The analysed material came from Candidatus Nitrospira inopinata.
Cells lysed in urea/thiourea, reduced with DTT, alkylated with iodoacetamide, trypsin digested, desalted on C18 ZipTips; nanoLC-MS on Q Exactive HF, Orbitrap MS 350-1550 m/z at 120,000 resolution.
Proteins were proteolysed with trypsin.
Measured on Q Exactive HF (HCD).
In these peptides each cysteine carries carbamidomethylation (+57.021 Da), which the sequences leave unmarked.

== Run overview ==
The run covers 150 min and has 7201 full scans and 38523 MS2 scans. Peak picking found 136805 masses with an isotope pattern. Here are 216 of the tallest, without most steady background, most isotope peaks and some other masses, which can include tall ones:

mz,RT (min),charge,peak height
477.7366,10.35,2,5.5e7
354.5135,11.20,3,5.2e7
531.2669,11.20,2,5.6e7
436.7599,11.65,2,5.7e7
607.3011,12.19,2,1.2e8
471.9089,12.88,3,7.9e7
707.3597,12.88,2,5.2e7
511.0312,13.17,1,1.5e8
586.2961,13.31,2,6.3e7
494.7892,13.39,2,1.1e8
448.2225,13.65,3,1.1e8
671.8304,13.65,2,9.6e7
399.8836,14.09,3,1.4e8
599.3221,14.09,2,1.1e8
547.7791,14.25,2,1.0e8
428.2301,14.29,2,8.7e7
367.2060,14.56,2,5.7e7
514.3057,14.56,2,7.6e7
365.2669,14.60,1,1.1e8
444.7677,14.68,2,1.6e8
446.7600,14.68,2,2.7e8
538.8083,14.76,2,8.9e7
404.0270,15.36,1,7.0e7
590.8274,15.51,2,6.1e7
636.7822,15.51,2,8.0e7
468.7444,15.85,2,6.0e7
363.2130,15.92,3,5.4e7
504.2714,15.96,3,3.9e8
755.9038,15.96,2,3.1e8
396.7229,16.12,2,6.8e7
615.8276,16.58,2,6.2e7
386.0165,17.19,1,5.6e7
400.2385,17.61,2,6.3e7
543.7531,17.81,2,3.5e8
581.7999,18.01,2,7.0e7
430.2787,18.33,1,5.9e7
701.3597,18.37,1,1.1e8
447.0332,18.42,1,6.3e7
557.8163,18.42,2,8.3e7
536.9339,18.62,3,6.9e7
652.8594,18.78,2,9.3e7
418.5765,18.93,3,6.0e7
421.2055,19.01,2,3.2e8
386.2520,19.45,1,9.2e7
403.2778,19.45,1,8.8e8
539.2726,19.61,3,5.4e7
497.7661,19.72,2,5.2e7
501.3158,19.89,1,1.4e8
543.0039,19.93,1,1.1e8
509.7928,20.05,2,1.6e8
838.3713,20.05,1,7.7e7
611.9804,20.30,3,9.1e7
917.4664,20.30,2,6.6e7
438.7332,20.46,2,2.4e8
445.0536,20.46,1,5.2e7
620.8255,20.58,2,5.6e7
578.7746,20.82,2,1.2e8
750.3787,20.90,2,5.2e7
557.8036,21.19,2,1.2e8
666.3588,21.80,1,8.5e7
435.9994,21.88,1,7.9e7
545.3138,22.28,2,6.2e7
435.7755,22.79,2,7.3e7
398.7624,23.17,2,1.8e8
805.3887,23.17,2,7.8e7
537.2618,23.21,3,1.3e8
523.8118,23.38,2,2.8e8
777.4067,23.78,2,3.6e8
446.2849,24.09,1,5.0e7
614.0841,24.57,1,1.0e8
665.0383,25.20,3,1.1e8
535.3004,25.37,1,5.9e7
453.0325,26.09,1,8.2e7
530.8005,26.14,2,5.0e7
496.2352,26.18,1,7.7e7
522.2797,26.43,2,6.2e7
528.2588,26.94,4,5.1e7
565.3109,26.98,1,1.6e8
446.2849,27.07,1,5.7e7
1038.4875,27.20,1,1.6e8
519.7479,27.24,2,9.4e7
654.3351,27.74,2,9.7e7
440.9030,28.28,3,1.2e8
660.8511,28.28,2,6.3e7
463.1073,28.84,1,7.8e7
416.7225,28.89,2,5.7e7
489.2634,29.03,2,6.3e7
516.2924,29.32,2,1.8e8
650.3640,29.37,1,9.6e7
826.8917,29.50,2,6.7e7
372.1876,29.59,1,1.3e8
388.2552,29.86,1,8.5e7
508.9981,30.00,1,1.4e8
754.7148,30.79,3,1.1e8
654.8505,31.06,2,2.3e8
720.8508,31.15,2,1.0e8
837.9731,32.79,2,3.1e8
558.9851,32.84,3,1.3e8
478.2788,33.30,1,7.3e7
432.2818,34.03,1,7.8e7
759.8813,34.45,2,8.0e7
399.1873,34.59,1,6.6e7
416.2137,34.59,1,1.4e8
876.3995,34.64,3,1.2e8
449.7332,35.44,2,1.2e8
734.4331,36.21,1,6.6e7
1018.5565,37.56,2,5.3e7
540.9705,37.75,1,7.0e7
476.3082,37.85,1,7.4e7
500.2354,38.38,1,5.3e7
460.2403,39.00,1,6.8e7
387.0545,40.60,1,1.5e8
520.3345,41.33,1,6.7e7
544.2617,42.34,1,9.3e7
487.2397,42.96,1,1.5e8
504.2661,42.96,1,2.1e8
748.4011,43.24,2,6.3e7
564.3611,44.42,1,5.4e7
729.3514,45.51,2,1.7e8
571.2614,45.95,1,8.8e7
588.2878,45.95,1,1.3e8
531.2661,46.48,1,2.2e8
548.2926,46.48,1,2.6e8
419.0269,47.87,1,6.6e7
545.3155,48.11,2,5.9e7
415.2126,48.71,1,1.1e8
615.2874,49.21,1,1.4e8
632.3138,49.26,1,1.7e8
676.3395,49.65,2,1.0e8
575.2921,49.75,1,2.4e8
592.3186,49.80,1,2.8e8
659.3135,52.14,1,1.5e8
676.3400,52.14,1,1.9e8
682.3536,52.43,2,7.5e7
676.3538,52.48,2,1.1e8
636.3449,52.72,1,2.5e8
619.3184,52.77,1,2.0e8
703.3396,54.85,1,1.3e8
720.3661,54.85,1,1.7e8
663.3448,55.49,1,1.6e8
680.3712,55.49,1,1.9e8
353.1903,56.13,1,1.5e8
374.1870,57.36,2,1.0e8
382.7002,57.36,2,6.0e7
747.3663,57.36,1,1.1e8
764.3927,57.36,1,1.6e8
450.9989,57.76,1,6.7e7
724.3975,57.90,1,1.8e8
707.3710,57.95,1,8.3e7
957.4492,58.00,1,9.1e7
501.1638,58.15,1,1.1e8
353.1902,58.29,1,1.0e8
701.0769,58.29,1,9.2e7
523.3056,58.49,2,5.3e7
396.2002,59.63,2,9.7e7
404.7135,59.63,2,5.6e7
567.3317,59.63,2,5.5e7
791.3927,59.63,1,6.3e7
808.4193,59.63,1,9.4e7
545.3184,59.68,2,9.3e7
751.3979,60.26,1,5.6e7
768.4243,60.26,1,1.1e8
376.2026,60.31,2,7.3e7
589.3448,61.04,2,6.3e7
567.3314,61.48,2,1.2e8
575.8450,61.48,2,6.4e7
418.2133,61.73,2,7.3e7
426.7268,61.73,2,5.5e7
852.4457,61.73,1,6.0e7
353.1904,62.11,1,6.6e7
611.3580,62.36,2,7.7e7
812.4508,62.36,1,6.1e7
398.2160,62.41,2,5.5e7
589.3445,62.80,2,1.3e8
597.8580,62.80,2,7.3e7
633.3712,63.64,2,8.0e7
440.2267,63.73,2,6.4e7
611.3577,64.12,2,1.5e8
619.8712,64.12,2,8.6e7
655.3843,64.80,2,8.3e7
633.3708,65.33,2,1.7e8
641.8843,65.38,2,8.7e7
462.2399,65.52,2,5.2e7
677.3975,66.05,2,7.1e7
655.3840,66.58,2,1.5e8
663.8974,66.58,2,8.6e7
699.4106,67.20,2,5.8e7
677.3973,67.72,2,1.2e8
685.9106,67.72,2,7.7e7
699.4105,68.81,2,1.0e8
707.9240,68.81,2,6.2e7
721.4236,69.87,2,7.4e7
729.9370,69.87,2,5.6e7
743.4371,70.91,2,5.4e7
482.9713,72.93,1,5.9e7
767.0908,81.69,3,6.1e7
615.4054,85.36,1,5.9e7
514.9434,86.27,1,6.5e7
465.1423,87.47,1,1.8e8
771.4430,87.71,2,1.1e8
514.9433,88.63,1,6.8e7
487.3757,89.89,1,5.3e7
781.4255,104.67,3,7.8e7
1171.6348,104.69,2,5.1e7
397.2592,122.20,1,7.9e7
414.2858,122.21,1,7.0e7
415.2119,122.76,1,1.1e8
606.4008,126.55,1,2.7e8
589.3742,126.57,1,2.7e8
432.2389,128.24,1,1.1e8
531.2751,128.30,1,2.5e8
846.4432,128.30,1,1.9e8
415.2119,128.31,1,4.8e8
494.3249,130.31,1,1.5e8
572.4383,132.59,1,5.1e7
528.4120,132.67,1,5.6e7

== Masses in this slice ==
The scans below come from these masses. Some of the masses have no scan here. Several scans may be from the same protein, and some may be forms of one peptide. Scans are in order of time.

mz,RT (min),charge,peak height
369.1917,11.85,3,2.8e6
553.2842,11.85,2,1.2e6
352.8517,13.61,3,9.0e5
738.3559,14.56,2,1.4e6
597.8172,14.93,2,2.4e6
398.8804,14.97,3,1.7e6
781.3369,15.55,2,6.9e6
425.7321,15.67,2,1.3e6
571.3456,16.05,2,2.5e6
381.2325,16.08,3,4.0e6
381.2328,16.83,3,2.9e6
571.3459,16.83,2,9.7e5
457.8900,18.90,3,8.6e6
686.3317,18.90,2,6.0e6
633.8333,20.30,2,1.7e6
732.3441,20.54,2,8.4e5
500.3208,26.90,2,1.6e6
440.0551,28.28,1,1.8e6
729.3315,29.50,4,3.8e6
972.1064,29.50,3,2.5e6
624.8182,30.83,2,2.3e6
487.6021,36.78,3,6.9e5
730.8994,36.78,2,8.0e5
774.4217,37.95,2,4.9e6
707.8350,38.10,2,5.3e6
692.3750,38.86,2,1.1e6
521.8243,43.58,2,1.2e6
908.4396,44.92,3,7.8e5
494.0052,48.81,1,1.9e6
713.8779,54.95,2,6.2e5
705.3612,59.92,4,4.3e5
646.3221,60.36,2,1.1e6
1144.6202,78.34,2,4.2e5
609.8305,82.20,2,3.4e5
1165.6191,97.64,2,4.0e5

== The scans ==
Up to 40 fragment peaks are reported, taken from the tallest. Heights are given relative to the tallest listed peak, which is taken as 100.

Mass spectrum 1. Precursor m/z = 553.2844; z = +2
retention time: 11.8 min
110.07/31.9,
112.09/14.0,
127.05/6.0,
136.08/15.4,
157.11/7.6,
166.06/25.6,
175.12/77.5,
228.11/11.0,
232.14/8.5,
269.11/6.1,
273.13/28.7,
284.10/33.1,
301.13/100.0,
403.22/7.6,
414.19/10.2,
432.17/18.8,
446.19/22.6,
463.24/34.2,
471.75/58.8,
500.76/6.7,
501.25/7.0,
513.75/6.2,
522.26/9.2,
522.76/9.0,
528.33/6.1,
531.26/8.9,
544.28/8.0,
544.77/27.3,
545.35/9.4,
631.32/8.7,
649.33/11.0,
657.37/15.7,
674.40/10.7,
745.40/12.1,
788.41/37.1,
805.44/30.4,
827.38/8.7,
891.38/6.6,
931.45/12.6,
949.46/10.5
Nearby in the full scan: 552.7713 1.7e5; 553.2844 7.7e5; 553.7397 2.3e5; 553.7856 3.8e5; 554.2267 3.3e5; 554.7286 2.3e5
What it could be:
1) YHMETIRR	99%
From: Putative Oligoendopeptidase F (NITINOP_3281, A0A0S4KY07, Candidatus Nitrospira)
What each peak is: 175.12 y1, 545.35 y4, 674.40 y5, 805.44 y6, 403.22 y6 2+, 471.75 y7 2+, 301.13 b2, 432.17 b3, 931.45 b7, 157.11 y1-H2O, 528.33 y4-NH3, 657.37 y5-NH3, 788.41 y6-NH3, 463.24 y7-NH3 2+, 273.13 a2, 544.28 precursor-H2O 2+, 544.77 precursor-NH3 2+, 269.11 internal-HM, 110.07 immonium H, 112.09 immonium R-NH3, 136.08 immonium Y

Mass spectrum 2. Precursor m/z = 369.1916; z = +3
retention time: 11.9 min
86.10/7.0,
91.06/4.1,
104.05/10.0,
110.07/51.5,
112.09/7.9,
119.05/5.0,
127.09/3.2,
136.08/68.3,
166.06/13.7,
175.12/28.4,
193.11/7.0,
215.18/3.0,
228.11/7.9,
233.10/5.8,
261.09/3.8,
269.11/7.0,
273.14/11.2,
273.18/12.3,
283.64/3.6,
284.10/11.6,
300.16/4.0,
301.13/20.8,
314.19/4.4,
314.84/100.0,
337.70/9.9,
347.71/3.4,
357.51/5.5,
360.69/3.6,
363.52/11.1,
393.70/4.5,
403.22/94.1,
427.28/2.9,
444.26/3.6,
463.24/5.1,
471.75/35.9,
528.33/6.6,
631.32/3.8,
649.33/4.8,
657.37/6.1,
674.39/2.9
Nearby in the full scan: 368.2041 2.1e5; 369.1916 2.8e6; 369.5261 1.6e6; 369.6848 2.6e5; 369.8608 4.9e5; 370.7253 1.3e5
The same neutral mass as scan 1, at another charge and at about the same time. The peaks in common include that scan's b2, y1, y5, y6 2+ and y7 2+.
What it could be:
1) YHMETIRR	99%
From: Putative Oligoendopeptidase F (NITINOP_3281, A0A0S4KY07, Candidatus Nitrospira)
What each peak is: 175.12 y1, 273.18 y4 2+, 674.39 y5, 337.70 y5 2+, 403.22 y6 2+, 471.75 y7 2+, 314.84 y7 3+, 301.13 b2, 314.19 y2-NH3, 427.28 y3-NH3, 528.33 y4-NH3, 657.37 y5-NH3, 463.24 y7-NH3 2+, 273.14 a2, 363.52 precursor-NH3 3+, 233.10 internal-ME-CO, 261.09 internal-ME, 269.11 internal-HM, 86.10 immonium L/I, 104.05 immonium M, 110.07 immonium H, 112.09 immonium R-NH3, 136.08 immonium Y

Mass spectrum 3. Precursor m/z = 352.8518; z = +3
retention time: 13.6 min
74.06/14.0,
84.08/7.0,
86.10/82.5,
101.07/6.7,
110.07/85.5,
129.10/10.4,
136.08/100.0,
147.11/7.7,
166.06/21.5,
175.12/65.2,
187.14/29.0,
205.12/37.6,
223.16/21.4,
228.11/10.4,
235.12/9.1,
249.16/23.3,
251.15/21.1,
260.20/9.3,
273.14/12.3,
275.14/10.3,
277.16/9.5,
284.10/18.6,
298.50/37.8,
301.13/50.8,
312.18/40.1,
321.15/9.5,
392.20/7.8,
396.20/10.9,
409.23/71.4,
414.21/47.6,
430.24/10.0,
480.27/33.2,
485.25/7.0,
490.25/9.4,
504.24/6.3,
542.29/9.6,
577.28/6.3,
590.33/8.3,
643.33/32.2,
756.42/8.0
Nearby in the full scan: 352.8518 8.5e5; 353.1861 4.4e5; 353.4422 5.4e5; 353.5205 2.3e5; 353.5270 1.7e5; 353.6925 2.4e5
What it could be:
1) YHLYAPHR	99%
From: Putative Oligoendopeptidase F (NITINOP_3281, A0A0S4KY07, Candidatus Nitrospira)
What each peak is: 175.12 y1, 312.18 y2, 409.23 y3, 205.12 y3 2+, 480.27 y4, 643.33 y5, 756.42 y6, 298.50 y7 3+, 301.13 b2, 414.21 b3, 577.28 b4, 392.20 y3-NH3, 396.20 b3-H2O, 273.14 a2, 223.16 internal-HL-CO, 235.12 internal-PH, 249.16 internal-LY-CO, 251.15 internal-HL, 277.16 internal-LY, 485.25 internal-HLYA, 86.10 immonium L/I, 110.07 immonium H, 136.08 immonium Y

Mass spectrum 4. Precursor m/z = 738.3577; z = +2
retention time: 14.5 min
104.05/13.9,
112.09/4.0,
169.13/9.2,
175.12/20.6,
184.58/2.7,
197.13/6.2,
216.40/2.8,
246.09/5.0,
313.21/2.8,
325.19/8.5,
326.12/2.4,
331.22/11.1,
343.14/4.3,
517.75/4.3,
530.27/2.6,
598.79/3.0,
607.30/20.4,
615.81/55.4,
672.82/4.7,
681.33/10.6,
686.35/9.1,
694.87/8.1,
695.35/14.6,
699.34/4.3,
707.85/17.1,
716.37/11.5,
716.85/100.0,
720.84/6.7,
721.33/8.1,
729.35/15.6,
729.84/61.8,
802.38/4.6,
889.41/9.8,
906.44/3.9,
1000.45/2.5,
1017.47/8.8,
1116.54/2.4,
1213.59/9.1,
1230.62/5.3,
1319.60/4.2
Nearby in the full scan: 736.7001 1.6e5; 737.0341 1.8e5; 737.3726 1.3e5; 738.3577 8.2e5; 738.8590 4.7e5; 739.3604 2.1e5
What it could be:
1) [Carbamyl]-AMPVQSGSQSERR	85%
From: Transcriptional regulatory protein ZraR (zraR, A0A0S4KXT5, Candidatus Nitrospira)
What each peak is: 175.12 y1, 331.22 y2, 906.44 y8, 517.75 y9 2+, 1230.62 y11, 615.81 y11 2+, 681.33 y12 2+, 246.09 b2, 343.14 b3, 313.21 y2-H2O, 530.27 y4-NH3, 802.38 y7-NH3, 889.41 y8-NH3, 1017.47 y9-NH3, 1116.54 y10-NH3, 1213.59 y11-NH3, 607.30 y11-NH3 2+, 672.82 y12-NH3 2+, 729.35 precursor-H2O 2+, 729.84 precursor-NH3 2+, 169.13 internal-PV-CO, 197.13 internal-PV, 325.19 internal-PVQ, 104.05 immonium M, 112.09 immonium R-NH3

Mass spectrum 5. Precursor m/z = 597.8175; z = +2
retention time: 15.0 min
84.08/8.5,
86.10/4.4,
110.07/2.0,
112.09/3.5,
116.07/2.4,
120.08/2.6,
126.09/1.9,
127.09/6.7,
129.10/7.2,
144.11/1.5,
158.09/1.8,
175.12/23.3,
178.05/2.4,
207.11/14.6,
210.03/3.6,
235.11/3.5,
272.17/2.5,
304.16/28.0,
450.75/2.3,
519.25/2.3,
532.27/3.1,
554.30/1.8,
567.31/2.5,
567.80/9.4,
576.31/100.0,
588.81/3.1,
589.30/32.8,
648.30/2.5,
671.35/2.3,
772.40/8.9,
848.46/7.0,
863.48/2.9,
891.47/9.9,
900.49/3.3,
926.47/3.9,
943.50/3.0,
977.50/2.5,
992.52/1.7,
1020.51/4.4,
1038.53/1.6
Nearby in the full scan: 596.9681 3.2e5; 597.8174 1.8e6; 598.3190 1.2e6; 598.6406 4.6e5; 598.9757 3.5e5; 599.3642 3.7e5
What it could be:
1) SFK[Carbamyl]TRVEER	90%
From: Putative Oligoendopeptidase F (NITINOP_3281, A0A0S4KY07, Candidatus Nitrospira)
What each peak is: 175.12 y1, 304.16 y2, 532.27 y4, 554.30 y8 2+, 235.11 b2, 891.47 b7, 1020.51 b8, 158.09 y1-NH3, 671.35 y5-NH3, 772.40 y6-NH3, 943.50 y7-NH3, 207.11 a2, 863.48 a7, 992.52 a8, 588.81 precursor-H2O 2+, 589.30 precursor-NH3 2+, 112.09 immonium R-NH3, 120.08 immonium F

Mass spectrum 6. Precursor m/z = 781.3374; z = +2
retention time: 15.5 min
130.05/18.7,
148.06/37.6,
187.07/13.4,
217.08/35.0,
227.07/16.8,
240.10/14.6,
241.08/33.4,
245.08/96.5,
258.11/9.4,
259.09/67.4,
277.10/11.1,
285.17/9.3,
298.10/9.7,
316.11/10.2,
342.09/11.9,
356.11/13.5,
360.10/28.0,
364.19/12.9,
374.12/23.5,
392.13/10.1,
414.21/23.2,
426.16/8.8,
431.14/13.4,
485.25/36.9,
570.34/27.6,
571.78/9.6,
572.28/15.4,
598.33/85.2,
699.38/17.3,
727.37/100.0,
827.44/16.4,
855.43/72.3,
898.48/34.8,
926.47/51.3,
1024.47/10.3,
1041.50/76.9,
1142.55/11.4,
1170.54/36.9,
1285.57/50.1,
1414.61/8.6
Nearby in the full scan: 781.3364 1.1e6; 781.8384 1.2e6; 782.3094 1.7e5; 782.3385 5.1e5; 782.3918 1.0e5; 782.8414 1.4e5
What it could be:
1) RQEALEQADEDEE	99%
From: Uncharacterized protein (NITINOP_1491, A0A0S4KXU4, Candidatus Nitrospira)
What each peak is: 148.06 y1, 277.10 y2, 392.13 y3, 285.17 b2, 414.21 b3, 485.25 b4, 598.33 b5, 727.37 b6, 364.19 b6 2+, 855.43 b7, 926.47 b8, 1041.50 b9, 1170.54 b10, 1285.57 b11, 1414.61 b12, 130.05 y1-H2O, 259.09 y2-H2O, 374.12 y3-H2O, 1024.47 b9-NH3, 570.34 a5, 699.38 a6, 827.44 a7, 898.48 a8, 1142.55 a10, 187.07 internal-AD, 217.08 internal-DE-CO, 227.07 internal-DE-H2O, 240.10 internal-QE-H2O, 245.08 internal-DE, 258.11 internal-QE, 298.10 internal-ADE-H2O, 316.11 internal-ADE, 342.09 internal-DED-H2O, 360.10 internal-DED, 431.14 internal-ADED

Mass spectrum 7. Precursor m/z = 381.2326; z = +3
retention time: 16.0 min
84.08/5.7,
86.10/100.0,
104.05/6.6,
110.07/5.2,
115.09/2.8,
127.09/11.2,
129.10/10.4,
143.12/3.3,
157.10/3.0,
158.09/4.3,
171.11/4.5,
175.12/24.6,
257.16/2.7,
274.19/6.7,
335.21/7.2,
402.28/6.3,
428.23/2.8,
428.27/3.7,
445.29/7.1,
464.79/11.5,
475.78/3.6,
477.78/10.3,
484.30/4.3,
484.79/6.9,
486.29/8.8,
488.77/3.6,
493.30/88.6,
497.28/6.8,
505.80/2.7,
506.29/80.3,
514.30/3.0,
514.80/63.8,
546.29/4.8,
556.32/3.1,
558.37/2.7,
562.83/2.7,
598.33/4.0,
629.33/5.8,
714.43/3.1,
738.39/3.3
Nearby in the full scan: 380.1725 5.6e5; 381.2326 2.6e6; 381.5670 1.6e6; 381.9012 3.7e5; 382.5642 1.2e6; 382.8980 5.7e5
What it could be:
1) LGVRDGVK[Carbamyl]VR	85%
From: Putative NADH-quinone oxidoreductase, subunit G (NITINOP_1111, A0A0S4KUI4, Candidatus Nitrospira)
What each peak is: 175.12 y1, 274.19 y2, 445.29 y3, 486.29 y8 2+, 514.80 y9 2+, 171.11 b2, 598.33 b6, 158.09 y1-NH3, 257.16 y2-NH3, 477.78 y8-NH3 2+, 505.80 y9-H2O 2+, 506.29 y9-NH3 2+, 475.78 b9-NH3 2+, 143.12 a2, 129.10 internal-GV-CO, 157.10 internal-GV, 428.23 internal-GVRD, 86.10 immonium L/I

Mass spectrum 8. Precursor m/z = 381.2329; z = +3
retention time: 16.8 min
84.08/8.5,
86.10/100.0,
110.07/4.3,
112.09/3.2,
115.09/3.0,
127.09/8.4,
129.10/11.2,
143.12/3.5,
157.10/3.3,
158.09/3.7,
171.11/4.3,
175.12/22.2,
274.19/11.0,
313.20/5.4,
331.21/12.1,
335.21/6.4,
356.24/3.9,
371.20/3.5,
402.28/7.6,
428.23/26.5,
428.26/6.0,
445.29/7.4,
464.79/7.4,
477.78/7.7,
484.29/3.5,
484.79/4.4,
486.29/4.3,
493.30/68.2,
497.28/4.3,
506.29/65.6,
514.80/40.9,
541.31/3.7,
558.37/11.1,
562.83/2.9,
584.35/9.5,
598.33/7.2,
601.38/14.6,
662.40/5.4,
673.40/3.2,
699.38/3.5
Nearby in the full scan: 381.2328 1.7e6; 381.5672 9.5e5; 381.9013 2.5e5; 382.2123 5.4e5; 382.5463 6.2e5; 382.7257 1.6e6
Same precursor as scan 7. Recurring here: that scan's b2, b6, y1, y2, y3, y8 2+ and y9 2+.
What it could be:
1) LGVRDGVK[Carbamyl]VR	90%
From: Putative NADH-quinone oxidoreductase, subunit G (NITINOP_1111, A0A0S4KUI4, Candidatus Nitrospira)
What each peak is: 175.12 y1, 274.19 y2, 445.29 y3, 601.38 y5, 486.29 y8 2+, 514.80 y9 2+, 171.11 b2, 541.31 b5, 598.33 b6, 158.09 y1-NH3, 428.26 y3-NH3, 584.35 y5-NH3, 699.38 y6-NH3, 477.78 y8-NH3 2+, 506.29 y9-NH3 2+, 143.12 a2, 129.10 internal-GV-CO, 157.10 internal-GV, 313.20 internal-GVR, 371.20 internal-VRD, 428.23 internal-GVRD, 86.10 immonium L/I, 112.09 immonium R-NH3

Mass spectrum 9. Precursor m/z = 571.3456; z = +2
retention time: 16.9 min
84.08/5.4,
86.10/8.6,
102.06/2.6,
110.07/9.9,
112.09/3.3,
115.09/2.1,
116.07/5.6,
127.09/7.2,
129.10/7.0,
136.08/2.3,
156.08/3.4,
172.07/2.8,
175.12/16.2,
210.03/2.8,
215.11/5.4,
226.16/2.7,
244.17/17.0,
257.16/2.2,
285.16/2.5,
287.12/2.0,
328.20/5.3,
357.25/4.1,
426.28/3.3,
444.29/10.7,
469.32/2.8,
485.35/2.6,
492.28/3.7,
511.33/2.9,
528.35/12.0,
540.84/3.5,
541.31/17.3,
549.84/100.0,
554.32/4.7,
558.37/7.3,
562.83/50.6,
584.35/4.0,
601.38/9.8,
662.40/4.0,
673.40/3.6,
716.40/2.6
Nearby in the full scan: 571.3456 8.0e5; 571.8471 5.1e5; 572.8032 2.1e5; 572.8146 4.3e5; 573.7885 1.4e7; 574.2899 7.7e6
What it could be:
1) LGVRDGVK[Carbamyl]VR	35%
From: Putative NADH-quinone oxidoreductase, subunit G (NITINOP_1111, A0A0S4KUI4, Candidatus Nitrospira), if the peptide is right
What each peak is: 175.12 y1, 601.38 y5, 716.40 y6, 426.28 b4, 541.31 b5, 257.16 y2-NH3, 584.35 y5-NH3, 562.83 precursor-NH3 2+, 328.20 internal-GVK[Carbamyl], 86.10 immonium L/I, 112.09 immonium R-NH3

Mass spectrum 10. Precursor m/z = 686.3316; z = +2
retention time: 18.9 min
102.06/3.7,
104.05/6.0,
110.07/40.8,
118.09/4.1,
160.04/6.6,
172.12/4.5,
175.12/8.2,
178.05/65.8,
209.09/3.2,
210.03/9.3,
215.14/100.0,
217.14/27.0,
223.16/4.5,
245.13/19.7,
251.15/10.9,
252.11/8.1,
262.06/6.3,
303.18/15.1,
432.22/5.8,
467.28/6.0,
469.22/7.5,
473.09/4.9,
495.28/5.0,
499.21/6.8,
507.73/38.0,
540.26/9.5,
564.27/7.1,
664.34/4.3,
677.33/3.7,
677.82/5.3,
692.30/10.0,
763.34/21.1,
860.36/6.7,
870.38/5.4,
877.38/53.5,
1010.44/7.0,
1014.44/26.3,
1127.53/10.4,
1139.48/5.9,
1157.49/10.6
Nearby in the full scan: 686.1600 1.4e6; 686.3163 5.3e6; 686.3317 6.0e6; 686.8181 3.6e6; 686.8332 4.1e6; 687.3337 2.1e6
What it could be:
1) MLLHNAMEEQR	99%
From: Uncharacterized protein (NITINOP_1491, A0A0S4KXU4, Candidatus Nitrospira)
What each peak is: 175.12 y1, 303.18 y2, 432.22 y3, 692.30 y5, 763.34 y6, 877.38 y7, 1014.44 y8, 507.73 y8 2+, 1127.53 y9, 564.27 y9 2+, 245.13 b2, 495.28 b4, 860.36 y7-NH3, 499.21 y8-NH3 2+, 217.14 a2, 467.28 a4, 677.33 precursor-H2O 2+, 223.16 internal-LH-CO, 251.15 internal-LH, 252.11 internal-HN, 102.06 immonium E, 104.05 immonium M, 110.07 immonium H, 677.82 precursor-H2O 2+ isotope

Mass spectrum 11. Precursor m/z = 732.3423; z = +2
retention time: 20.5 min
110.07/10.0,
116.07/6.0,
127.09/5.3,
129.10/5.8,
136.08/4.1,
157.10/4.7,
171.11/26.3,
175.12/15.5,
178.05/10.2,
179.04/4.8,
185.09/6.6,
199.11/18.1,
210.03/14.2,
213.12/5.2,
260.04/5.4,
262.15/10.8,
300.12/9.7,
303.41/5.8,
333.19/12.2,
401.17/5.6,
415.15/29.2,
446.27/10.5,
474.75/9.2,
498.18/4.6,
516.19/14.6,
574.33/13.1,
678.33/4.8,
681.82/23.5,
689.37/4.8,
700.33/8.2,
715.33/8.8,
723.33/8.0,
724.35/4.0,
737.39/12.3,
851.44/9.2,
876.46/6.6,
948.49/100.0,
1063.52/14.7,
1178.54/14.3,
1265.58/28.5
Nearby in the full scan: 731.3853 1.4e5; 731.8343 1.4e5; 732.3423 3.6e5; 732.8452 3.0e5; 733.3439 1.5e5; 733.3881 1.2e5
What it could be:
1) TPSDDPNYQLASR	99%
From: AMP nucleosidase (NITINOP_0483, A0A0S4KM13, Candidatus Nitrospira)
What each peak is: 175.12 y1, 262.15 y2, 333.19 y3, 446.27 y4, 574.33 y5, 737.39 y6, 851.44 y7, 948.49 y8, 474.75 y8 2+, 1063.52 y9, 1178.54 y10, 1265.58 y11, 681.82 y12 2+, 199.11 b2, 401.17 b4, 516.19 b5, 498.18 b5-H2O, 171.11 a2, 723.33 precursor-H2O 2+, 157.10 internal-PS-CO, 185.09 internal-PS, 300.12 internal-PSD, 415.15 internal-PSDD, 136.08 immonium Y

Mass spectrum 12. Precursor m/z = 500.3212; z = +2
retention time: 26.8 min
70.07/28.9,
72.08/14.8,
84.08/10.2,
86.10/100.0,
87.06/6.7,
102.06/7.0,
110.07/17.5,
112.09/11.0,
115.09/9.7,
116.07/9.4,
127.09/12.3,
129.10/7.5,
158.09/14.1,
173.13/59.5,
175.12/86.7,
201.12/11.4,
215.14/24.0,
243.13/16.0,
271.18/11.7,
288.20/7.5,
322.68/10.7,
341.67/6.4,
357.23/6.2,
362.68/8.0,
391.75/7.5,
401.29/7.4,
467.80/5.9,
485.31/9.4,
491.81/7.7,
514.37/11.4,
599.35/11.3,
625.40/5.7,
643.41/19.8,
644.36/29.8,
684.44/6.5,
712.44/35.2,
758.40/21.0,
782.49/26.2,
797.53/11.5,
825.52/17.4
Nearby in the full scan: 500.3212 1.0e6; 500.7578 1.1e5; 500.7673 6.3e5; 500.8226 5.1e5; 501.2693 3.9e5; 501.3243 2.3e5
What it could be:
1) SIRELLIR	99%
From: Putative Disulfide oxidoreductase dsbA (NITINOP_0389, A0A0S4KN32, Candidatus Nitrospira)
What each peak is: 175.12 y1, 288.20 y2, 401.29 y3, 514.37 y4, 643.41 y5, 201.12 b2, 357.23 b3, 599.35 b5, 712.44 b6, 825.52 b7, 158.09 y1-NH3, 271.18 y2-NH3, 625.40 y5-H2O, 782.49 y6-NH3, 391.75 y6-NH3 2+, 173.13 a2, 684.44 a6, 797.53 a7, 491.81 precursor-NH3 2+, 215.14 internal-EL-CO, 243.13 internal-EL, 86.10 immonium L/I, 102.06 immonium E, 112.09 immonium R-NH3

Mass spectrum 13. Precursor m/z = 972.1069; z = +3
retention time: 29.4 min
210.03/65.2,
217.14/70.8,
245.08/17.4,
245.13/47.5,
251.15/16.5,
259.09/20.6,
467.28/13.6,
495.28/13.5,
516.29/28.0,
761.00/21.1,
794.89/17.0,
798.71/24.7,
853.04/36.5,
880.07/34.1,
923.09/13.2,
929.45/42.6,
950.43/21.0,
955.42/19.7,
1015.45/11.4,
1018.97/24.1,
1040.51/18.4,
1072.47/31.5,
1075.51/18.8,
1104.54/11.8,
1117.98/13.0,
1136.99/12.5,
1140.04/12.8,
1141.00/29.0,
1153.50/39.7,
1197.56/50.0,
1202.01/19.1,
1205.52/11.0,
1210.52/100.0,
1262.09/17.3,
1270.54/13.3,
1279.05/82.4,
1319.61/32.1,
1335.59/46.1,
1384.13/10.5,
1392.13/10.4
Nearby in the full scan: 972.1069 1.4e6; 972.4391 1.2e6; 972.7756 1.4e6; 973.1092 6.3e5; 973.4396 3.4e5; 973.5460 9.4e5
Against scan 10, this peptide measures about 1542.65 Da heavier. Recurring here: scan 10's b2 and b4. Shifted by that mass, divided by the ion's charge: that scan's y8 2+ to 1279.05 (y21 2+ here), y9 2+ to 1335.59 (y22 2+ here).
What it could be:
1) MLLHNAMEEQRRQEALEQADEDEE	99%
From: Uncharacterized protein (NITINOP_1491, A0A0S4KXU4, Candidatus Nitrospira)
What each peak is: 1117.98 y18 2+, 1153.50 y19 2+, 1210.52 y20 2+, 1279.05 y21 2+, 853.04 y21 3+, 1335.59 y22 2+, 1392.13 y23 2+, 245.13 b2, 495.28 b4, 1040.51 b17 2+, 1104.54 b18 2+, 1262.09 b21 2+, 1319.61 b22 2+, 1384.13 b23 2+, 259.09 y2-H2O, 1202.01 y20-NH3 2+, 1270.54 y21-NH3 2+, 217.14 a2, 467.28 a4, 245.08 internal-DE, 251.15 internal-LH

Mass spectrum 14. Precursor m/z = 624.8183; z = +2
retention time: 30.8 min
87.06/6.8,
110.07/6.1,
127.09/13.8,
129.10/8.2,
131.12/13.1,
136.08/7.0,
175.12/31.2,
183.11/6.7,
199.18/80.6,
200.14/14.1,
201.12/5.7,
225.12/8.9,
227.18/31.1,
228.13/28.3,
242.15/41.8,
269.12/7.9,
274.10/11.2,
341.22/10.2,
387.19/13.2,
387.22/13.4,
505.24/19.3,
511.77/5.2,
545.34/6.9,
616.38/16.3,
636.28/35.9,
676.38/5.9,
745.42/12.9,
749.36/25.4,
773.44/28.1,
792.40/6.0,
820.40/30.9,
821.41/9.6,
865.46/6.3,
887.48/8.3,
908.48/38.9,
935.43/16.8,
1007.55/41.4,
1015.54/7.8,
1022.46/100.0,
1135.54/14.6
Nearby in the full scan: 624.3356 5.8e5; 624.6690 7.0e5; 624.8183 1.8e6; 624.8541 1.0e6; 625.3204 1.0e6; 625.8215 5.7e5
What it could be:
1) ILSDALMSNER	99%
From: Putative Oligoendopeptidase F (NITINOP_3281, A0A0S4KY07, Candidatus Nitrospira)
What each peak is: 175.12 y1, 505.24 y4, 636.28 y5, 749.36 y6, 820.40 y7, 935.43 y8, 1022.46 y9, 1135.54 y10, 227.18 b2, 199.18 a2, 183.11 internal-LS-H2O, 201.12 internal-LS, 274.10 internal-SDA, 387.19 internal-LSDA, 87.06 immonium N
Probable co-eluting peptide: IQVYEGTVIAR, 2+, precursor 624.85. Ions: 242.15 b2, 341.22 b3, 616.38 y6, 745.42 y7, 908.48 y8, 1007.55 y9

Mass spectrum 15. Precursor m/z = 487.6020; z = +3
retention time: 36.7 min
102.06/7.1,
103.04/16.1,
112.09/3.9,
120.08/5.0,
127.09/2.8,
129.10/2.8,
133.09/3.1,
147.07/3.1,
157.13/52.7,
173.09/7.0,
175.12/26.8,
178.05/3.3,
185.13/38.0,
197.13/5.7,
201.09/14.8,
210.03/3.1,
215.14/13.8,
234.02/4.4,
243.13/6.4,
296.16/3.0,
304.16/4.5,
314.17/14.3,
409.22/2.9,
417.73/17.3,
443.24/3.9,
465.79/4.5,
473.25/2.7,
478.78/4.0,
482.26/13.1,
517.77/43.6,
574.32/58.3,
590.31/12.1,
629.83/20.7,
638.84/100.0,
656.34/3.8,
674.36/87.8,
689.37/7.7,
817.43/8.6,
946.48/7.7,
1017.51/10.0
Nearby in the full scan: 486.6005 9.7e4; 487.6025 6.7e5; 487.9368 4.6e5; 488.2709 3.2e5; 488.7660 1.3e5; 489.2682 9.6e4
What it could be:
1) LAELAEQVFRER	99%
From: Putative Oligoendopeptidase F (NITINOP_3281, A0A0S4KY07, Candidatus Nitrospira)
What each peak is: 175.12 y1, 304.16 y2, 417.73 y6 2+, 482.26 y7 2+, 517.77 y8 2+, 574.32 y9 2+, 638.84 y10 2+, 674.36 y11 2+, 185.13 b2, 314.17 b3, 443.24 y3-NH3, 590.31 y4-NH3, 689.37 y5-NH3, 817.43 y6-NH3, 409.22 y6-NH3 2+, 946.48 y7-NH3, 473.25 y7-H2O 2+, 1017.51 y8-NH3, 629.83 y10-H2O 2+, 296.16 b3-H2O, 157.13 a2, 173.09 internal-AE-CO, 201.09 internal-AE, 215.14 internal-EL-CO, 243.13 internal-EL, 102.06 immonium E, 112.09 immonium R-NH3, 120.08 immonium F

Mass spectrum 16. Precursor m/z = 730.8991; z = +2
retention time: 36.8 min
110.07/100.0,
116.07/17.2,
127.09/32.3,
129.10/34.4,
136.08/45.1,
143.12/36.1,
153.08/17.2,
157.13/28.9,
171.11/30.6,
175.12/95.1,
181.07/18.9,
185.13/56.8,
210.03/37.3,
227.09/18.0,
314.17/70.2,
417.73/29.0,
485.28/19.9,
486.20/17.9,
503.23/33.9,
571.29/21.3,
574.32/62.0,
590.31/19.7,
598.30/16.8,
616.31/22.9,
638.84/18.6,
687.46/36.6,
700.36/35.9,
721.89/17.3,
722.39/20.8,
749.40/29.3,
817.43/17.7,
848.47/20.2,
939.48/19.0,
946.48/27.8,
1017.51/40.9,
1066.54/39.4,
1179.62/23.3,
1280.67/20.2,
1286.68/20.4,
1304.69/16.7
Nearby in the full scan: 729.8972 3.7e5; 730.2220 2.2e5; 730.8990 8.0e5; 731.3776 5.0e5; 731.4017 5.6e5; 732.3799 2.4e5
Same neutral mass as scan 15, in a different charge state and at about the same time. Shared peaks include that scan's b2, b3, y1, y6 2+, y9 2+ and y10 2+.
What it could be:
1) LAELAEQVFRER	90%
From: Putative Oligoendopeptidase F (NITINOP_3281, A0A0S4KY07, Candidatus Nitrospira)
What each peak is: 175.12 y1, 417.73 y6 2+, 574.32 y9 2+, 638.84 y10 2+, 185.13 b2, 314.17 b3, 1286.68 b11, 590.31 y4-NH3, 817.43 y6-NH3, 946.48 y7-NH3, 1017.51 y8-NH3, 157.13 a2, 721.89 precursor-H2O 2+, 722.39 precursor-NH3 2+

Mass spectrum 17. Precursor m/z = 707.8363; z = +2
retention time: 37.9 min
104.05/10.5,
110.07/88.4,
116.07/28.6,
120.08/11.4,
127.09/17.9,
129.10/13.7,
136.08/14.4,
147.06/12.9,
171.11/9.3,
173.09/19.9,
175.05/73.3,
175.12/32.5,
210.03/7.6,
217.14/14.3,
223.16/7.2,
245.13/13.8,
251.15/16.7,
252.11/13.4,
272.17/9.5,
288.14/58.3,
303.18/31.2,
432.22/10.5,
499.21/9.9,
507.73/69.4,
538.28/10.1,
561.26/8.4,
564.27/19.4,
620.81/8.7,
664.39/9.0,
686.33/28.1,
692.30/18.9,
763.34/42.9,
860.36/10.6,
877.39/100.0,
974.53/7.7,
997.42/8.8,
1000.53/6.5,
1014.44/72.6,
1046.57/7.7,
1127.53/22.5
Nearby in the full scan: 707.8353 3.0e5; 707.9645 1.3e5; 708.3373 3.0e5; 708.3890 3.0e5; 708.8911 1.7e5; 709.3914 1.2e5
Relative to scan 10, this peptide measures about 43.01 Da heavier. The peaks in common include scan 10's y3, y5, y6, y7, y8, y8 2+, y9 and y9 2+. Moved by the same mass: scan 10's b2 to 288.14, b4 to 538.28.
What it could be:
1) [Carbamyl]-MLLHNAMEEQR	90%
From: Uncharacterized protein (NITINOP_1491, A0A0S4KXU4, Candidatus Nitrospira)
What each peak is: 175.12 y1, 303.18 y2, 432.22 y3, 561.26 y4, 692.30 y5, 763.34 y6, 877.39 y7, 1014.44 y8, 507.73 y8 2+, 1127.53 y9, 564.27 y9 2+, 620.81 y10 2+, 175.05 b1, 288.14 b2, 538.28 b4, 860.36 y7-NH3, 997.42 y8-NH3, 499.21 y8-NH3 2+, 147.06 a1, 223.16 internal-LH-CO, 251.15 internal-LH, 252.11 internal-HN, 104.05 immonium M, 110.07 immonium H

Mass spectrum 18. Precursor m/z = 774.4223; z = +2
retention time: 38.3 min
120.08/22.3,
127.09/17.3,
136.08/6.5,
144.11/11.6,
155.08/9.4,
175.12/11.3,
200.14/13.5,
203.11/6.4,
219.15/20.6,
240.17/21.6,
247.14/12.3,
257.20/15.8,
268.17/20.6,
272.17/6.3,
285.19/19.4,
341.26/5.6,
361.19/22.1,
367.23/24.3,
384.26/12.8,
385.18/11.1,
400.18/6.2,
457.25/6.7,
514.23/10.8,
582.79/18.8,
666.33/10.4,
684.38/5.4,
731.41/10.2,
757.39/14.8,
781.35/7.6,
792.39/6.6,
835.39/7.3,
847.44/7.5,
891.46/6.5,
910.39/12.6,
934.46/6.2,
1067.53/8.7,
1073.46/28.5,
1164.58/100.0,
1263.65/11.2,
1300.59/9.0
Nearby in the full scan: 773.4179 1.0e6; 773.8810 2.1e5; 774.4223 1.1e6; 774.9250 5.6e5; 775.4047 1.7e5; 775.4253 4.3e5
What it could be:
1) K[Carbamyl]LVPGYYNLGQPR	50%
2) [Carbamyl]-KLVPGYYNLGQPR	40%
Localization is not certain.
From: Putative NADH-quinone oxidoreductase, subunit G (NITINOP_1111, A0A0S4KUI4, Candidatus Nitrospira)
What each peak is under the best match: 175.12 y1, 272.17 y2, 457.25 y4, 684.38 y6, 847.44 y7, 1067.53 y9, 1164.58 y10, 582.79 y10 2+, 1263.65 y11, 285.19 b2, 384.26 b3, 268.17 b2-NH3, 367.23 b3-NH3, 144.11 a1, 257.20 a2, 127.09 internal-PG-CO, 155.08 internal-PG, 136.08 immonium Y

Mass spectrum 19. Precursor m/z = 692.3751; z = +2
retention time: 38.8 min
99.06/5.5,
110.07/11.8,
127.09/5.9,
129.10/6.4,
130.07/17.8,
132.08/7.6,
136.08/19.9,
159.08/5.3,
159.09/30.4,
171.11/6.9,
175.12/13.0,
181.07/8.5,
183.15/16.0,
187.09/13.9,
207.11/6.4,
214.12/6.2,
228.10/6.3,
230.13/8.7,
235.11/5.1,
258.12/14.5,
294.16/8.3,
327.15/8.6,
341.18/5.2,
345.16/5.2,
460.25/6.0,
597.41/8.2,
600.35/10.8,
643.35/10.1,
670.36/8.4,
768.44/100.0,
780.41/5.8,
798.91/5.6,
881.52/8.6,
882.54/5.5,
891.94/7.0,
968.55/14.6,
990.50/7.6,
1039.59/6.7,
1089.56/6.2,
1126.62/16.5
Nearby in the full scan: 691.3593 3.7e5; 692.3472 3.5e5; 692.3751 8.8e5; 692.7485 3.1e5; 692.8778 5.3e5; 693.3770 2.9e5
What it could be:
1) AWSASLPAPGTGLR	99%
From: Putative NADH-quinone oxidoreductase, subunit G (NITINOP_1111, A0A0S4KUI4, Candidatus Nitrospira)
What each peak is: 175.12 y1, 600.35 y6, 768.44 y8, 881.52 y9, 968.55 y10, 1039.59 y11, 1126.62 y12, 258.12 b2, 345.16 b3, 327.15 b3-H2O, 230.13 a2, 159.08 internal-SA, 171.11 internal-GL, 159.09 immonium W

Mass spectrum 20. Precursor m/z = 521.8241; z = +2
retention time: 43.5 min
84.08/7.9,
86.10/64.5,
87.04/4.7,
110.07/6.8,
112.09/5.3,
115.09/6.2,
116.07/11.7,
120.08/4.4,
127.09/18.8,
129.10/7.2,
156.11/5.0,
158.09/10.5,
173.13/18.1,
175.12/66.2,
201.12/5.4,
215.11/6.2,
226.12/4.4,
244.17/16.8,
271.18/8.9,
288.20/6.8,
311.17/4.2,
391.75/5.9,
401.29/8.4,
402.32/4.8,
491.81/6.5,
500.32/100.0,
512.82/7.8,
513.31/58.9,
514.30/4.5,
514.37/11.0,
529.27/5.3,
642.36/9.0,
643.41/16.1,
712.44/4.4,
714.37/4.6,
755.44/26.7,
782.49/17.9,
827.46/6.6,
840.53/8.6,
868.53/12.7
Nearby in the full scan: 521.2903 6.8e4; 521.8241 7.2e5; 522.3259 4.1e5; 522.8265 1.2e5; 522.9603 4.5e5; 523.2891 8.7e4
Relative to scan 12, the neutral mass is about 43.01 Da heavier. The peaks in common include that scan's y1, y2, y3, y4 and y5. Shifted by that mass: that scan's b5 to 642.36, b6 to 755.44, b7 to 868.53.
What it could be:
1) [Carbamyl]-SIRELLIR	85%
From: Putative Disulfide oxidoreductase dsbA (NITINOP_0389, A0A0S4KN32, Candidatus Nitrospira)
What each peak is: 175.12 y1, 288.20 y2, 401.29 y3, 514.37 y4, 643.41 y5, 529.27 b4, 642.36 b5, 755.44 b6, 868.53 b7, 158.09 y1-NH3, 271.18 y2-NH3, 782.49 y6-NH3, 391.75 y6-NH3 2+, 226.12 b2-H2O, 840.53 a7, 512.82 precursor-H2O 2+, 513.31 precursor-NH3 2+, 86.10 immonium L/I, 112.09 immonium R-NH3

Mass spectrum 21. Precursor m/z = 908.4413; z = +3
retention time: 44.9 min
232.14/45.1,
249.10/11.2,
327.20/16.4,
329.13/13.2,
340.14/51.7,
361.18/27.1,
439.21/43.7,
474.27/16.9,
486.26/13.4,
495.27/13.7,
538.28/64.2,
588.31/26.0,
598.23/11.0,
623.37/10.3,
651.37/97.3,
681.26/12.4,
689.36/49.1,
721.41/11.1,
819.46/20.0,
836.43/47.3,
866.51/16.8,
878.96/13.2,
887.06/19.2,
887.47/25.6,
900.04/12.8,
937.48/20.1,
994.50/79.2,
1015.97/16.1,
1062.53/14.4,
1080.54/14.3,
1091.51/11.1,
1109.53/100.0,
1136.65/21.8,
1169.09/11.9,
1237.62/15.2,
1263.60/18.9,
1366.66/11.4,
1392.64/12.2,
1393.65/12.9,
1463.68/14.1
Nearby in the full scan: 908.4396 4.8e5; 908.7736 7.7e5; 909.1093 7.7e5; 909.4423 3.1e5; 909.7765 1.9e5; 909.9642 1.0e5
What it could be: unidentified

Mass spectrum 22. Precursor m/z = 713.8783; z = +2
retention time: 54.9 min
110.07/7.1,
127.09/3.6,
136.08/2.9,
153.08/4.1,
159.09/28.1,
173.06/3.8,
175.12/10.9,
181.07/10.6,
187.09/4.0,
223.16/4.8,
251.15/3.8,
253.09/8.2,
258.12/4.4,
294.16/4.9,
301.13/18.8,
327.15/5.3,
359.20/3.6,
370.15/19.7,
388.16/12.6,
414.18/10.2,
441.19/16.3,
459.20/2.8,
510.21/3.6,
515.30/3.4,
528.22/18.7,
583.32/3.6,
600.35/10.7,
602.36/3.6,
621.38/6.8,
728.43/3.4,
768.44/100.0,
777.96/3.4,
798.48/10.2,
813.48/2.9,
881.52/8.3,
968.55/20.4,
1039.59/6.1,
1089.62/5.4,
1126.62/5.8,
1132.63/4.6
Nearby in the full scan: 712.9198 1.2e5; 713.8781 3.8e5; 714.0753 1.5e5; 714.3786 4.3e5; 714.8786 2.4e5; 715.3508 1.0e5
Relative to scan 19, the neutral mass is about 43.01 Da heavier. Recurring here: that scan's y1, y6, y8, y9, y10, y11 and y12. Moved by the same mass: scan 19's b2 to 301.13, b3 to 388.16.
What it could be:
1) [Carbamyl]-AWSASLPAPGTGLR	85%
From: Putative NADH-quinone oxidoreductase, subunit G (NITINOP_1111, A0A0S4KUI4, Candidatus Nitrospira)
What each peak is: 175.12 y1, 600.35 y6, 768.44 y8, 881.52 y9, 968.55 y10, 1039.59 y11, 1126.62 y12, 301.13 b2, 388.16 b3, 459.20 b4, 583.32 y6-NH3, 370.15 b3-H2O, 441.19 b4-H2O, 528.22 b5-H2O, 159.09 immonium W

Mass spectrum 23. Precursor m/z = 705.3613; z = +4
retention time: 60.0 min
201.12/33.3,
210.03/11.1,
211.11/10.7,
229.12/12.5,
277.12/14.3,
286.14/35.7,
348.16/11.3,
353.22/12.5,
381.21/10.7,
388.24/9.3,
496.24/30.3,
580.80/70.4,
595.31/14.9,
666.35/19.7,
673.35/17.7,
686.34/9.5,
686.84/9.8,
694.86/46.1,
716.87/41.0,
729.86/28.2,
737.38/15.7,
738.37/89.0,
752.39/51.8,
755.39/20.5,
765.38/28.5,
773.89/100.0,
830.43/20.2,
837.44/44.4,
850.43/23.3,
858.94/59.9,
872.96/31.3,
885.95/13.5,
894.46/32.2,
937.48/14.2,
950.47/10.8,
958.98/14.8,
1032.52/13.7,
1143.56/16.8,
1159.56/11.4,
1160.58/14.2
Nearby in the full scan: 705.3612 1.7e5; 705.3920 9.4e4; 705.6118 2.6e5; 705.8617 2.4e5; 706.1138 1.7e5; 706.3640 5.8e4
What it could be:
1) EVGLDVAAFEAGLASGK[Carbamyl]PAQAFEEGRR	90%
From: Putative Disulfide oxidoreductase dsbA (NITINOP_0389, A0A0S4KN32, Candidatus Nitrospira)
What each peak is: 388.24 y3, 1160.58 y10, 580.80 y10 2+, 666.35 y11 2+, 694.86 y12 2+, 738.37 y13 2+, 773.89 y14 2+, 830.43 y15 2+, 858.94 y16 2+, 894.46 y17 2+, 958.98 y18 2+, 1032.52 y19 2+, 229.12 b2, 286.14 b3, 755.39 b8, 1159.56 b12, 1143.56 y10-NH3, 686.34 y12-NH3 2+, 729.86 y13-NH3 2+, 765.38 y14-NH3 2+, 850.43 y16-NH3 2+, 885.95 y17-NH3 2+, 950.47 y18-NH3 2+, 211.11 b2-H2O, 381.21 b4-H2O, 496.24 b5-H2O, 595.31 b6-H2O, 737.38 b8-H2O, 201.12 a2, 277.12 internal-FE, 348.16 internal-AFE, 686.84 y12-NH3 2+ isotope

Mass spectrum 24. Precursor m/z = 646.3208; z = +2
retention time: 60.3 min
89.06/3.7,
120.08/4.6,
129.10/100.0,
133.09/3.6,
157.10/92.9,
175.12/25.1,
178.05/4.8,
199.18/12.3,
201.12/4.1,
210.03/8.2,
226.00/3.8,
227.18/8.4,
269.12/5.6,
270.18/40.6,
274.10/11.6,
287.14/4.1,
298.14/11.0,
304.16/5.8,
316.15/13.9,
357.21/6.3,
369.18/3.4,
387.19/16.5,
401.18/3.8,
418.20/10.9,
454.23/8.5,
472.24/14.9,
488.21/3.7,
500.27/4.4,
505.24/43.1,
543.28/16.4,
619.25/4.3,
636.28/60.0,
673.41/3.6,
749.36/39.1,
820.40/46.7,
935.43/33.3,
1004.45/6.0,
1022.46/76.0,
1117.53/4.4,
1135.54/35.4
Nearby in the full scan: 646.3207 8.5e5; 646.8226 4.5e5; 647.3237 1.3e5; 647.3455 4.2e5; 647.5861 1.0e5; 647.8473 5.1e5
Against scan 14, this peptide measures about 43.00 Da heavier. The peaks in common include that scan's y1, y4, y5, y6, y7, y8, y9 and y10. Moved by the same mass: scan 14's b2 to 270.18.
What it could be:
1) [Carbamyl]-ILSDALMSNER	90%
From: Putative Oligoendopeptidase F (NITINOP_3281, A0A0S4KY07, Candidatus Nitrospira)
What each peak is: 175.12 y1, 304.16 y2, 418.20 y3, 505.24 y4, 636.28 y5, 749.36 y6, 820.40 y7, 935.43 y8, 1022.46 y9, 1135.54 y10, 157.10 b1, 270.18 b2, 357.21 b3, 472.24 b4, 543.28 b5, 287.14 y2-NH3, 401.18 y3-NH3, 488.21 y4-NH3, 619.25 y5-NH3, 1004.45 y9-H2O, 454.23 b4-H2O, 129.10 a1, 201.12 internal-LS, 274.10 internal-SDA, 298.14 internal-LSD-H2O, 316.15 internal-LSD, 387.19 internal-LSDA

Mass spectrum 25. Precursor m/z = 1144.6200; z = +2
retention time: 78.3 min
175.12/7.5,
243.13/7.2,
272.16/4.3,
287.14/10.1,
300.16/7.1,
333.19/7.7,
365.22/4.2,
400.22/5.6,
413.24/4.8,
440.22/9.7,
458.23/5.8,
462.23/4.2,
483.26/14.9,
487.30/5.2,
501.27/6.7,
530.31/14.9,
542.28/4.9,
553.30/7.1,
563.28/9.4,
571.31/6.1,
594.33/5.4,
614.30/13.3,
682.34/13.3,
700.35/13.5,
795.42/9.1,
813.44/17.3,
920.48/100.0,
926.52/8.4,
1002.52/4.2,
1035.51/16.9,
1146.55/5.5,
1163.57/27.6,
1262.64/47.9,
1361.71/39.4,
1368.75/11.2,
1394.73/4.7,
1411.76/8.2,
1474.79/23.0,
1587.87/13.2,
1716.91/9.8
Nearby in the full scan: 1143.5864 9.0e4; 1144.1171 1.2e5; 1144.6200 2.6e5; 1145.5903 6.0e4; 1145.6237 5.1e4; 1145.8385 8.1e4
What it could be:
1) SALEGLELLVVQDPFLTETGR at M+1	99%
From: Putative NADH-quinone oxidoreductase, subunit G (NITINOP_1111, A0A0S4KUI4, Candidatus Nitrospira)
What each peak is: 175.12 y1, 333.19 y3, 462.23 y4, 563.28 y5, 920.48 y8, 1035.51 y9, 1163.57 y10, 1262.64 y11, 1361.71 y12, 1474.79 y13, 1587.87 y14, 1716.91 y15, 272.16 b3, 458.23 b5, 571.31 b6, 700.35 b7, 813.44 b8, 926.52 b9, 1146.55 y10-NH3, 440.22 b5-H2O, 553.30 b6-H2O, 682.34 b7-H2O, 795.42 b8-H2O, 243.13 internal-LE, 300.16 internal-LEG, 413.24 internal-LEGL

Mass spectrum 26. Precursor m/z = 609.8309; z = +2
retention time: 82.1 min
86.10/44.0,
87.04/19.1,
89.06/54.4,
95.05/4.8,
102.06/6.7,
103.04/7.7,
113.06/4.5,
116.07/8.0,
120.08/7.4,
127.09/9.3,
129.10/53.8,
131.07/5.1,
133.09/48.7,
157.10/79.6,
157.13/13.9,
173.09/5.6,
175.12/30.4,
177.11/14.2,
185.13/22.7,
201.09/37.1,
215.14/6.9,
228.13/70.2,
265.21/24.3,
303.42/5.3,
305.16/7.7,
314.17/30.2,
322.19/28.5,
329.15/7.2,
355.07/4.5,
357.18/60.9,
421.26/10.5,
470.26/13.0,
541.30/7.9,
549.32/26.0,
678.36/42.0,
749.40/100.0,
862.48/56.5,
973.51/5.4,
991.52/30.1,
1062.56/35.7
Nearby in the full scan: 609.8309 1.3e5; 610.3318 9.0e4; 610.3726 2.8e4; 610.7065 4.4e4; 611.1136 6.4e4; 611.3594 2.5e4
What it could be:
1) [Carbamyl]-LAELAEQVFR	90%
From: Putative Oligoendopeptidase F (NITINOP_3281, A0A0S4KY07, Candidatus Nitrospira)
What each peak is: 175.12 y1, 322.19 y2, 421.26 y3, 549.32 y4, 678.36 y5, 749.40 y6, 862.48 y7, 991.52 y8, 1062.56 y9, 157.10 b1, 228.13 b2, 357.18 b3, 470.26 b4, 541.30 b5, 305.16 y2-NH3, 973.51 y8-H2O, 129.10 a1, 157.13 internal-LA-CO, 173.09 internal-AE-CO, 185.13 internal-LA, 201.09 internal-AE, 314.17 internal-AEL, 329.15 internal-AEQ, 86.10 immonium L/I, 102.06 immonium E, 120.08 immonium F

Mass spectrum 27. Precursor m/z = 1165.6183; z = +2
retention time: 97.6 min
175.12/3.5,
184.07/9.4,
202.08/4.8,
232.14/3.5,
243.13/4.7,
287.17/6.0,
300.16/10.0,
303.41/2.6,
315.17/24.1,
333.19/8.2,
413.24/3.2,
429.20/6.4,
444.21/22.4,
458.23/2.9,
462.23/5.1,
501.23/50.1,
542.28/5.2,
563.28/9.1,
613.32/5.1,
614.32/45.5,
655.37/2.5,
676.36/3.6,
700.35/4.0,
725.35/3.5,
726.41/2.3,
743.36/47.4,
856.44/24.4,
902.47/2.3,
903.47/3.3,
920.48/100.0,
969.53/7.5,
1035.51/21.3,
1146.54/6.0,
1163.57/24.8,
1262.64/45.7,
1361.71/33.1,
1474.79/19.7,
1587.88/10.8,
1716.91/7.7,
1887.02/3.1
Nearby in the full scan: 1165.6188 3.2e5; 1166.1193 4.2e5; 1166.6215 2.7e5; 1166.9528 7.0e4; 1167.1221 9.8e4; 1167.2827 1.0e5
What it could be:
1) [Carbamyl]-SALEGLELLVVQDPFLTETGR	90%
From: Putative NADH-quinone oxidoreductase, subunit G (NITINOP_1111, A0A0S4KUI4, Candidatus Nitrospira)
What each peak is: 175.12 y1, 232.14 y2, 333.19 y3, 462.23 y4, 563.28 y5, 676.36 y6, 920.48 y8, 1035.51 y9, 1163.57 y10, 1262.64 y11, 1361.71 y12, 1474.79 y13, 1587.88 y14, 1716.91 y15, 1887.02 y17, 202.08 b2, 315.17 b3, 444.21 b4, 501.23 b5, 614.32 b6, 743.36 b7, 856.44 b8, 969.53 b9, 902.47 y8-H2O, 903.47 y8-NH3, 1146.54 y10-NH3, 184.07 b2-H2O, 725.35 b7-H2O, 287.17 a3, 243.13 internal-LE, 300.16 internal-LEG, 413.24 internal-LEGL, 429.20 internal-EGLE

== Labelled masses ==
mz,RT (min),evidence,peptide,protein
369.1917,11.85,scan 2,YHMETIRR,Putative Oligoendopeptidase F (A0A0S4KY07)
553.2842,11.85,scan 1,YHMETIRR,Putative Oligoendopeptidase F (A0A0S4KY07)
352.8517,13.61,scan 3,YHLYAPHR,Putative Oligoendopeptidase F (A0A0S4KY07)
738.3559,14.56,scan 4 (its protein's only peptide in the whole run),[Carbamyl]-AMPVQSGSQSERR,zraR (rests on one peptide)
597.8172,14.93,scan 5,SFK[Carbamyl]TRVEER,Putative Oligoendopeptidase F (A0A0S4KY07)
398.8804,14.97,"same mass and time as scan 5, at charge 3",SFK[Carbamyl]TRVEER,Putative Oligoendopeptidase F (A0A0S4KY07)
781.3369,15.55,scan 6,RQEALEQADEDEE,Uncharacterized protein (A0A0S4KXU4)
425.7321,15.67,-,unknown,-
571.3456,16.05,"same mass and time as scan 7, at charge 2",LGVRDGVK[Carbamyl]VR,"Putative NADH-quinone oxidoreductase, subunit G (A0A0S4KUI4)"
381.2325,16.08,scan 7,LGVRDGVK[Carbamyl]VR,"Putative NADH-quinone oxidoreductase, subunit G (A0A0S4KUI4)"
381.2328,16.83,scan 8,LGVRDGVK[Carbamyl]VR,"Putative NADH-quinone oxidoreductase, subunit G (A0A0S4KUI4)"
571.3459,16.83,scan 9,LGVRDGVK[Carbamyl]VR (only a guess),"Putative NADH-quinone oxidoreductase, subunit G (A0A0S4KUI4), if the peptide is right"
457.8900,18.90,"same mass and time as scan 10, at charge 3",MLLHNAMEEQR,Uncharacterized protein (A0A0S4KXU4)
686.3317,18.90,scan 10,MLLHNAMEEQR,Uncharacterized protein (A0A0S4KXU4)
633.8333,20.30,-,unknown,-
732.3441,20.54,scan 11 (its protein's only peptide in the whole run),TPSDDPNYQLASR,AMP nucleosidase (A0A0S4KM13) (rests on one peptide)
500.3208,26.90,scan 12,SIRELLIR,Putative Disulfide oxidoreductase dsbA (A0A0S4KN32)
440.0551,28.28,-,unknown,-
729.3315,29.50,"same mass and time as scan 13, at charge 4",MLLHNAMEEQRRQEALEQADEDEE,Uncharacterized protein (A0A0S4KXU4)
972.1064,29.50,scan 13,MLLHNAMEEQRRQEALEQADEDEE,Uncharacterized protein (A0A0S4KXU4)
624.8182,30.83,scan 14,ILSDALMSNER,Putative Oligoendopeptidase F (A0A0S4KY07)
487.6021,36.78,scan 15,LAELAEQVFRER,Putative Oligoendopeptidase F (A0A0S4KY07)
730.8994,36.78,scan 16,LAELAEQVFRER,Putative Oligoendopeptidase F (A0A0S4KY07)
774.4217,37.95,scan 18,K[Carbamyl]LVPGYYNLGQPR (site uncertain),"Putative NADH-quinone oxidoreductase, subunit G (A0A0S4KUI4)"
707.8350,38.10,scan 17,[Carbamyl]-MLLHNAMEEQR,Uncharacterized protein (A0A0S4KXU4)
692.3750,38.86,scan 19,AWSASLPAPGTGLR,"Putative NADH-quinone oxidoreductase, subunit G (A0A0S4KUI4)"
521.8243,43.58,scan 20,[Carbamyl]-SIRELLIR,Putative Disulfide oxidoreductase dsbA (A0A0S4KN32)
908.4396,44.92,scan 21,unknown,-
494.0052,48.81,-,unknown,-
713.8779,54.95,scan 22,[Carbamyl]-AWSASLPAPGTGLR,"Putative NADH-quinone oxidoreductase, subunit G (A0A0S4KUI4)"
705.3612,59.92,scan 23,EVGLDVAAFEAGLASGK[Carbamyl]PAQAFEEGRR,Putative Disulfide oxidoreductase dsbA (A0A0S4KN32)
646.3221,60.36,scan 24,[Carbamyl]-ILSDALMSNER,Putative Oligoendopeptidase F (A0A0S4KY07)
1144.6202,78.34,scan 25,SALEGLELLVVQDPFLTETGR at M+1,"Putative NADH-quinone oxidoreductase, subunit G (A0A0S4KUI4)"
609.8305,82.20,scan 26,[Carbamyl]-LAELAEQVFR,Putative Oligoendopeptidase F (A0A0S4KY07)
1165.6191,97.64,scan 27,[Carbamyl]-SALEGLELLVVQDPFLTETGR,"Putative NADH-quinone oxidoreductase, subunit G (A0A0S4KUI4)"

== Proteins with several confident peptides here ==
- Scans 1, 2, 3, 5, 14, 15, 16, 24 and 26: 6 peptides of Putative Oligoendopeptidase F (NITINOP_3281, A0A0S4KY07, Candidatus Nitrospira). These scans cover residues 102-110, 145-152, 308-315, 341-352 and 431-441 of its 601 residues.
- Scans 6, 10, 13 and 17: 3 peptides of Uncharacterized protein (NITINOP_1491, A0A0S4KXU4, Candidatus Nitrospira). These scans cover residues 53-76 of its 76 residues.
- Scans 7, 8, 18, 19, 22, 25 and 27: 4 peptides of Putative NADH-quinone oxidoreductase, subunit G (NITINOP_1111, A0A0S4KUI4, Candidatus Nitrospira). These scans cover residues 601-614, 649-669, 739-751 and 827-836 of its 897 residues. Scan 9 may belong here too.
- Scans 12, 20 and 23: 2 peptides of Putative Disulfide oxidoreductase dsbA (NITINOP_0389, A0A0S4KN32, Candidatus Nitrospira). These scans cover residues 138-172 of its 217 residues.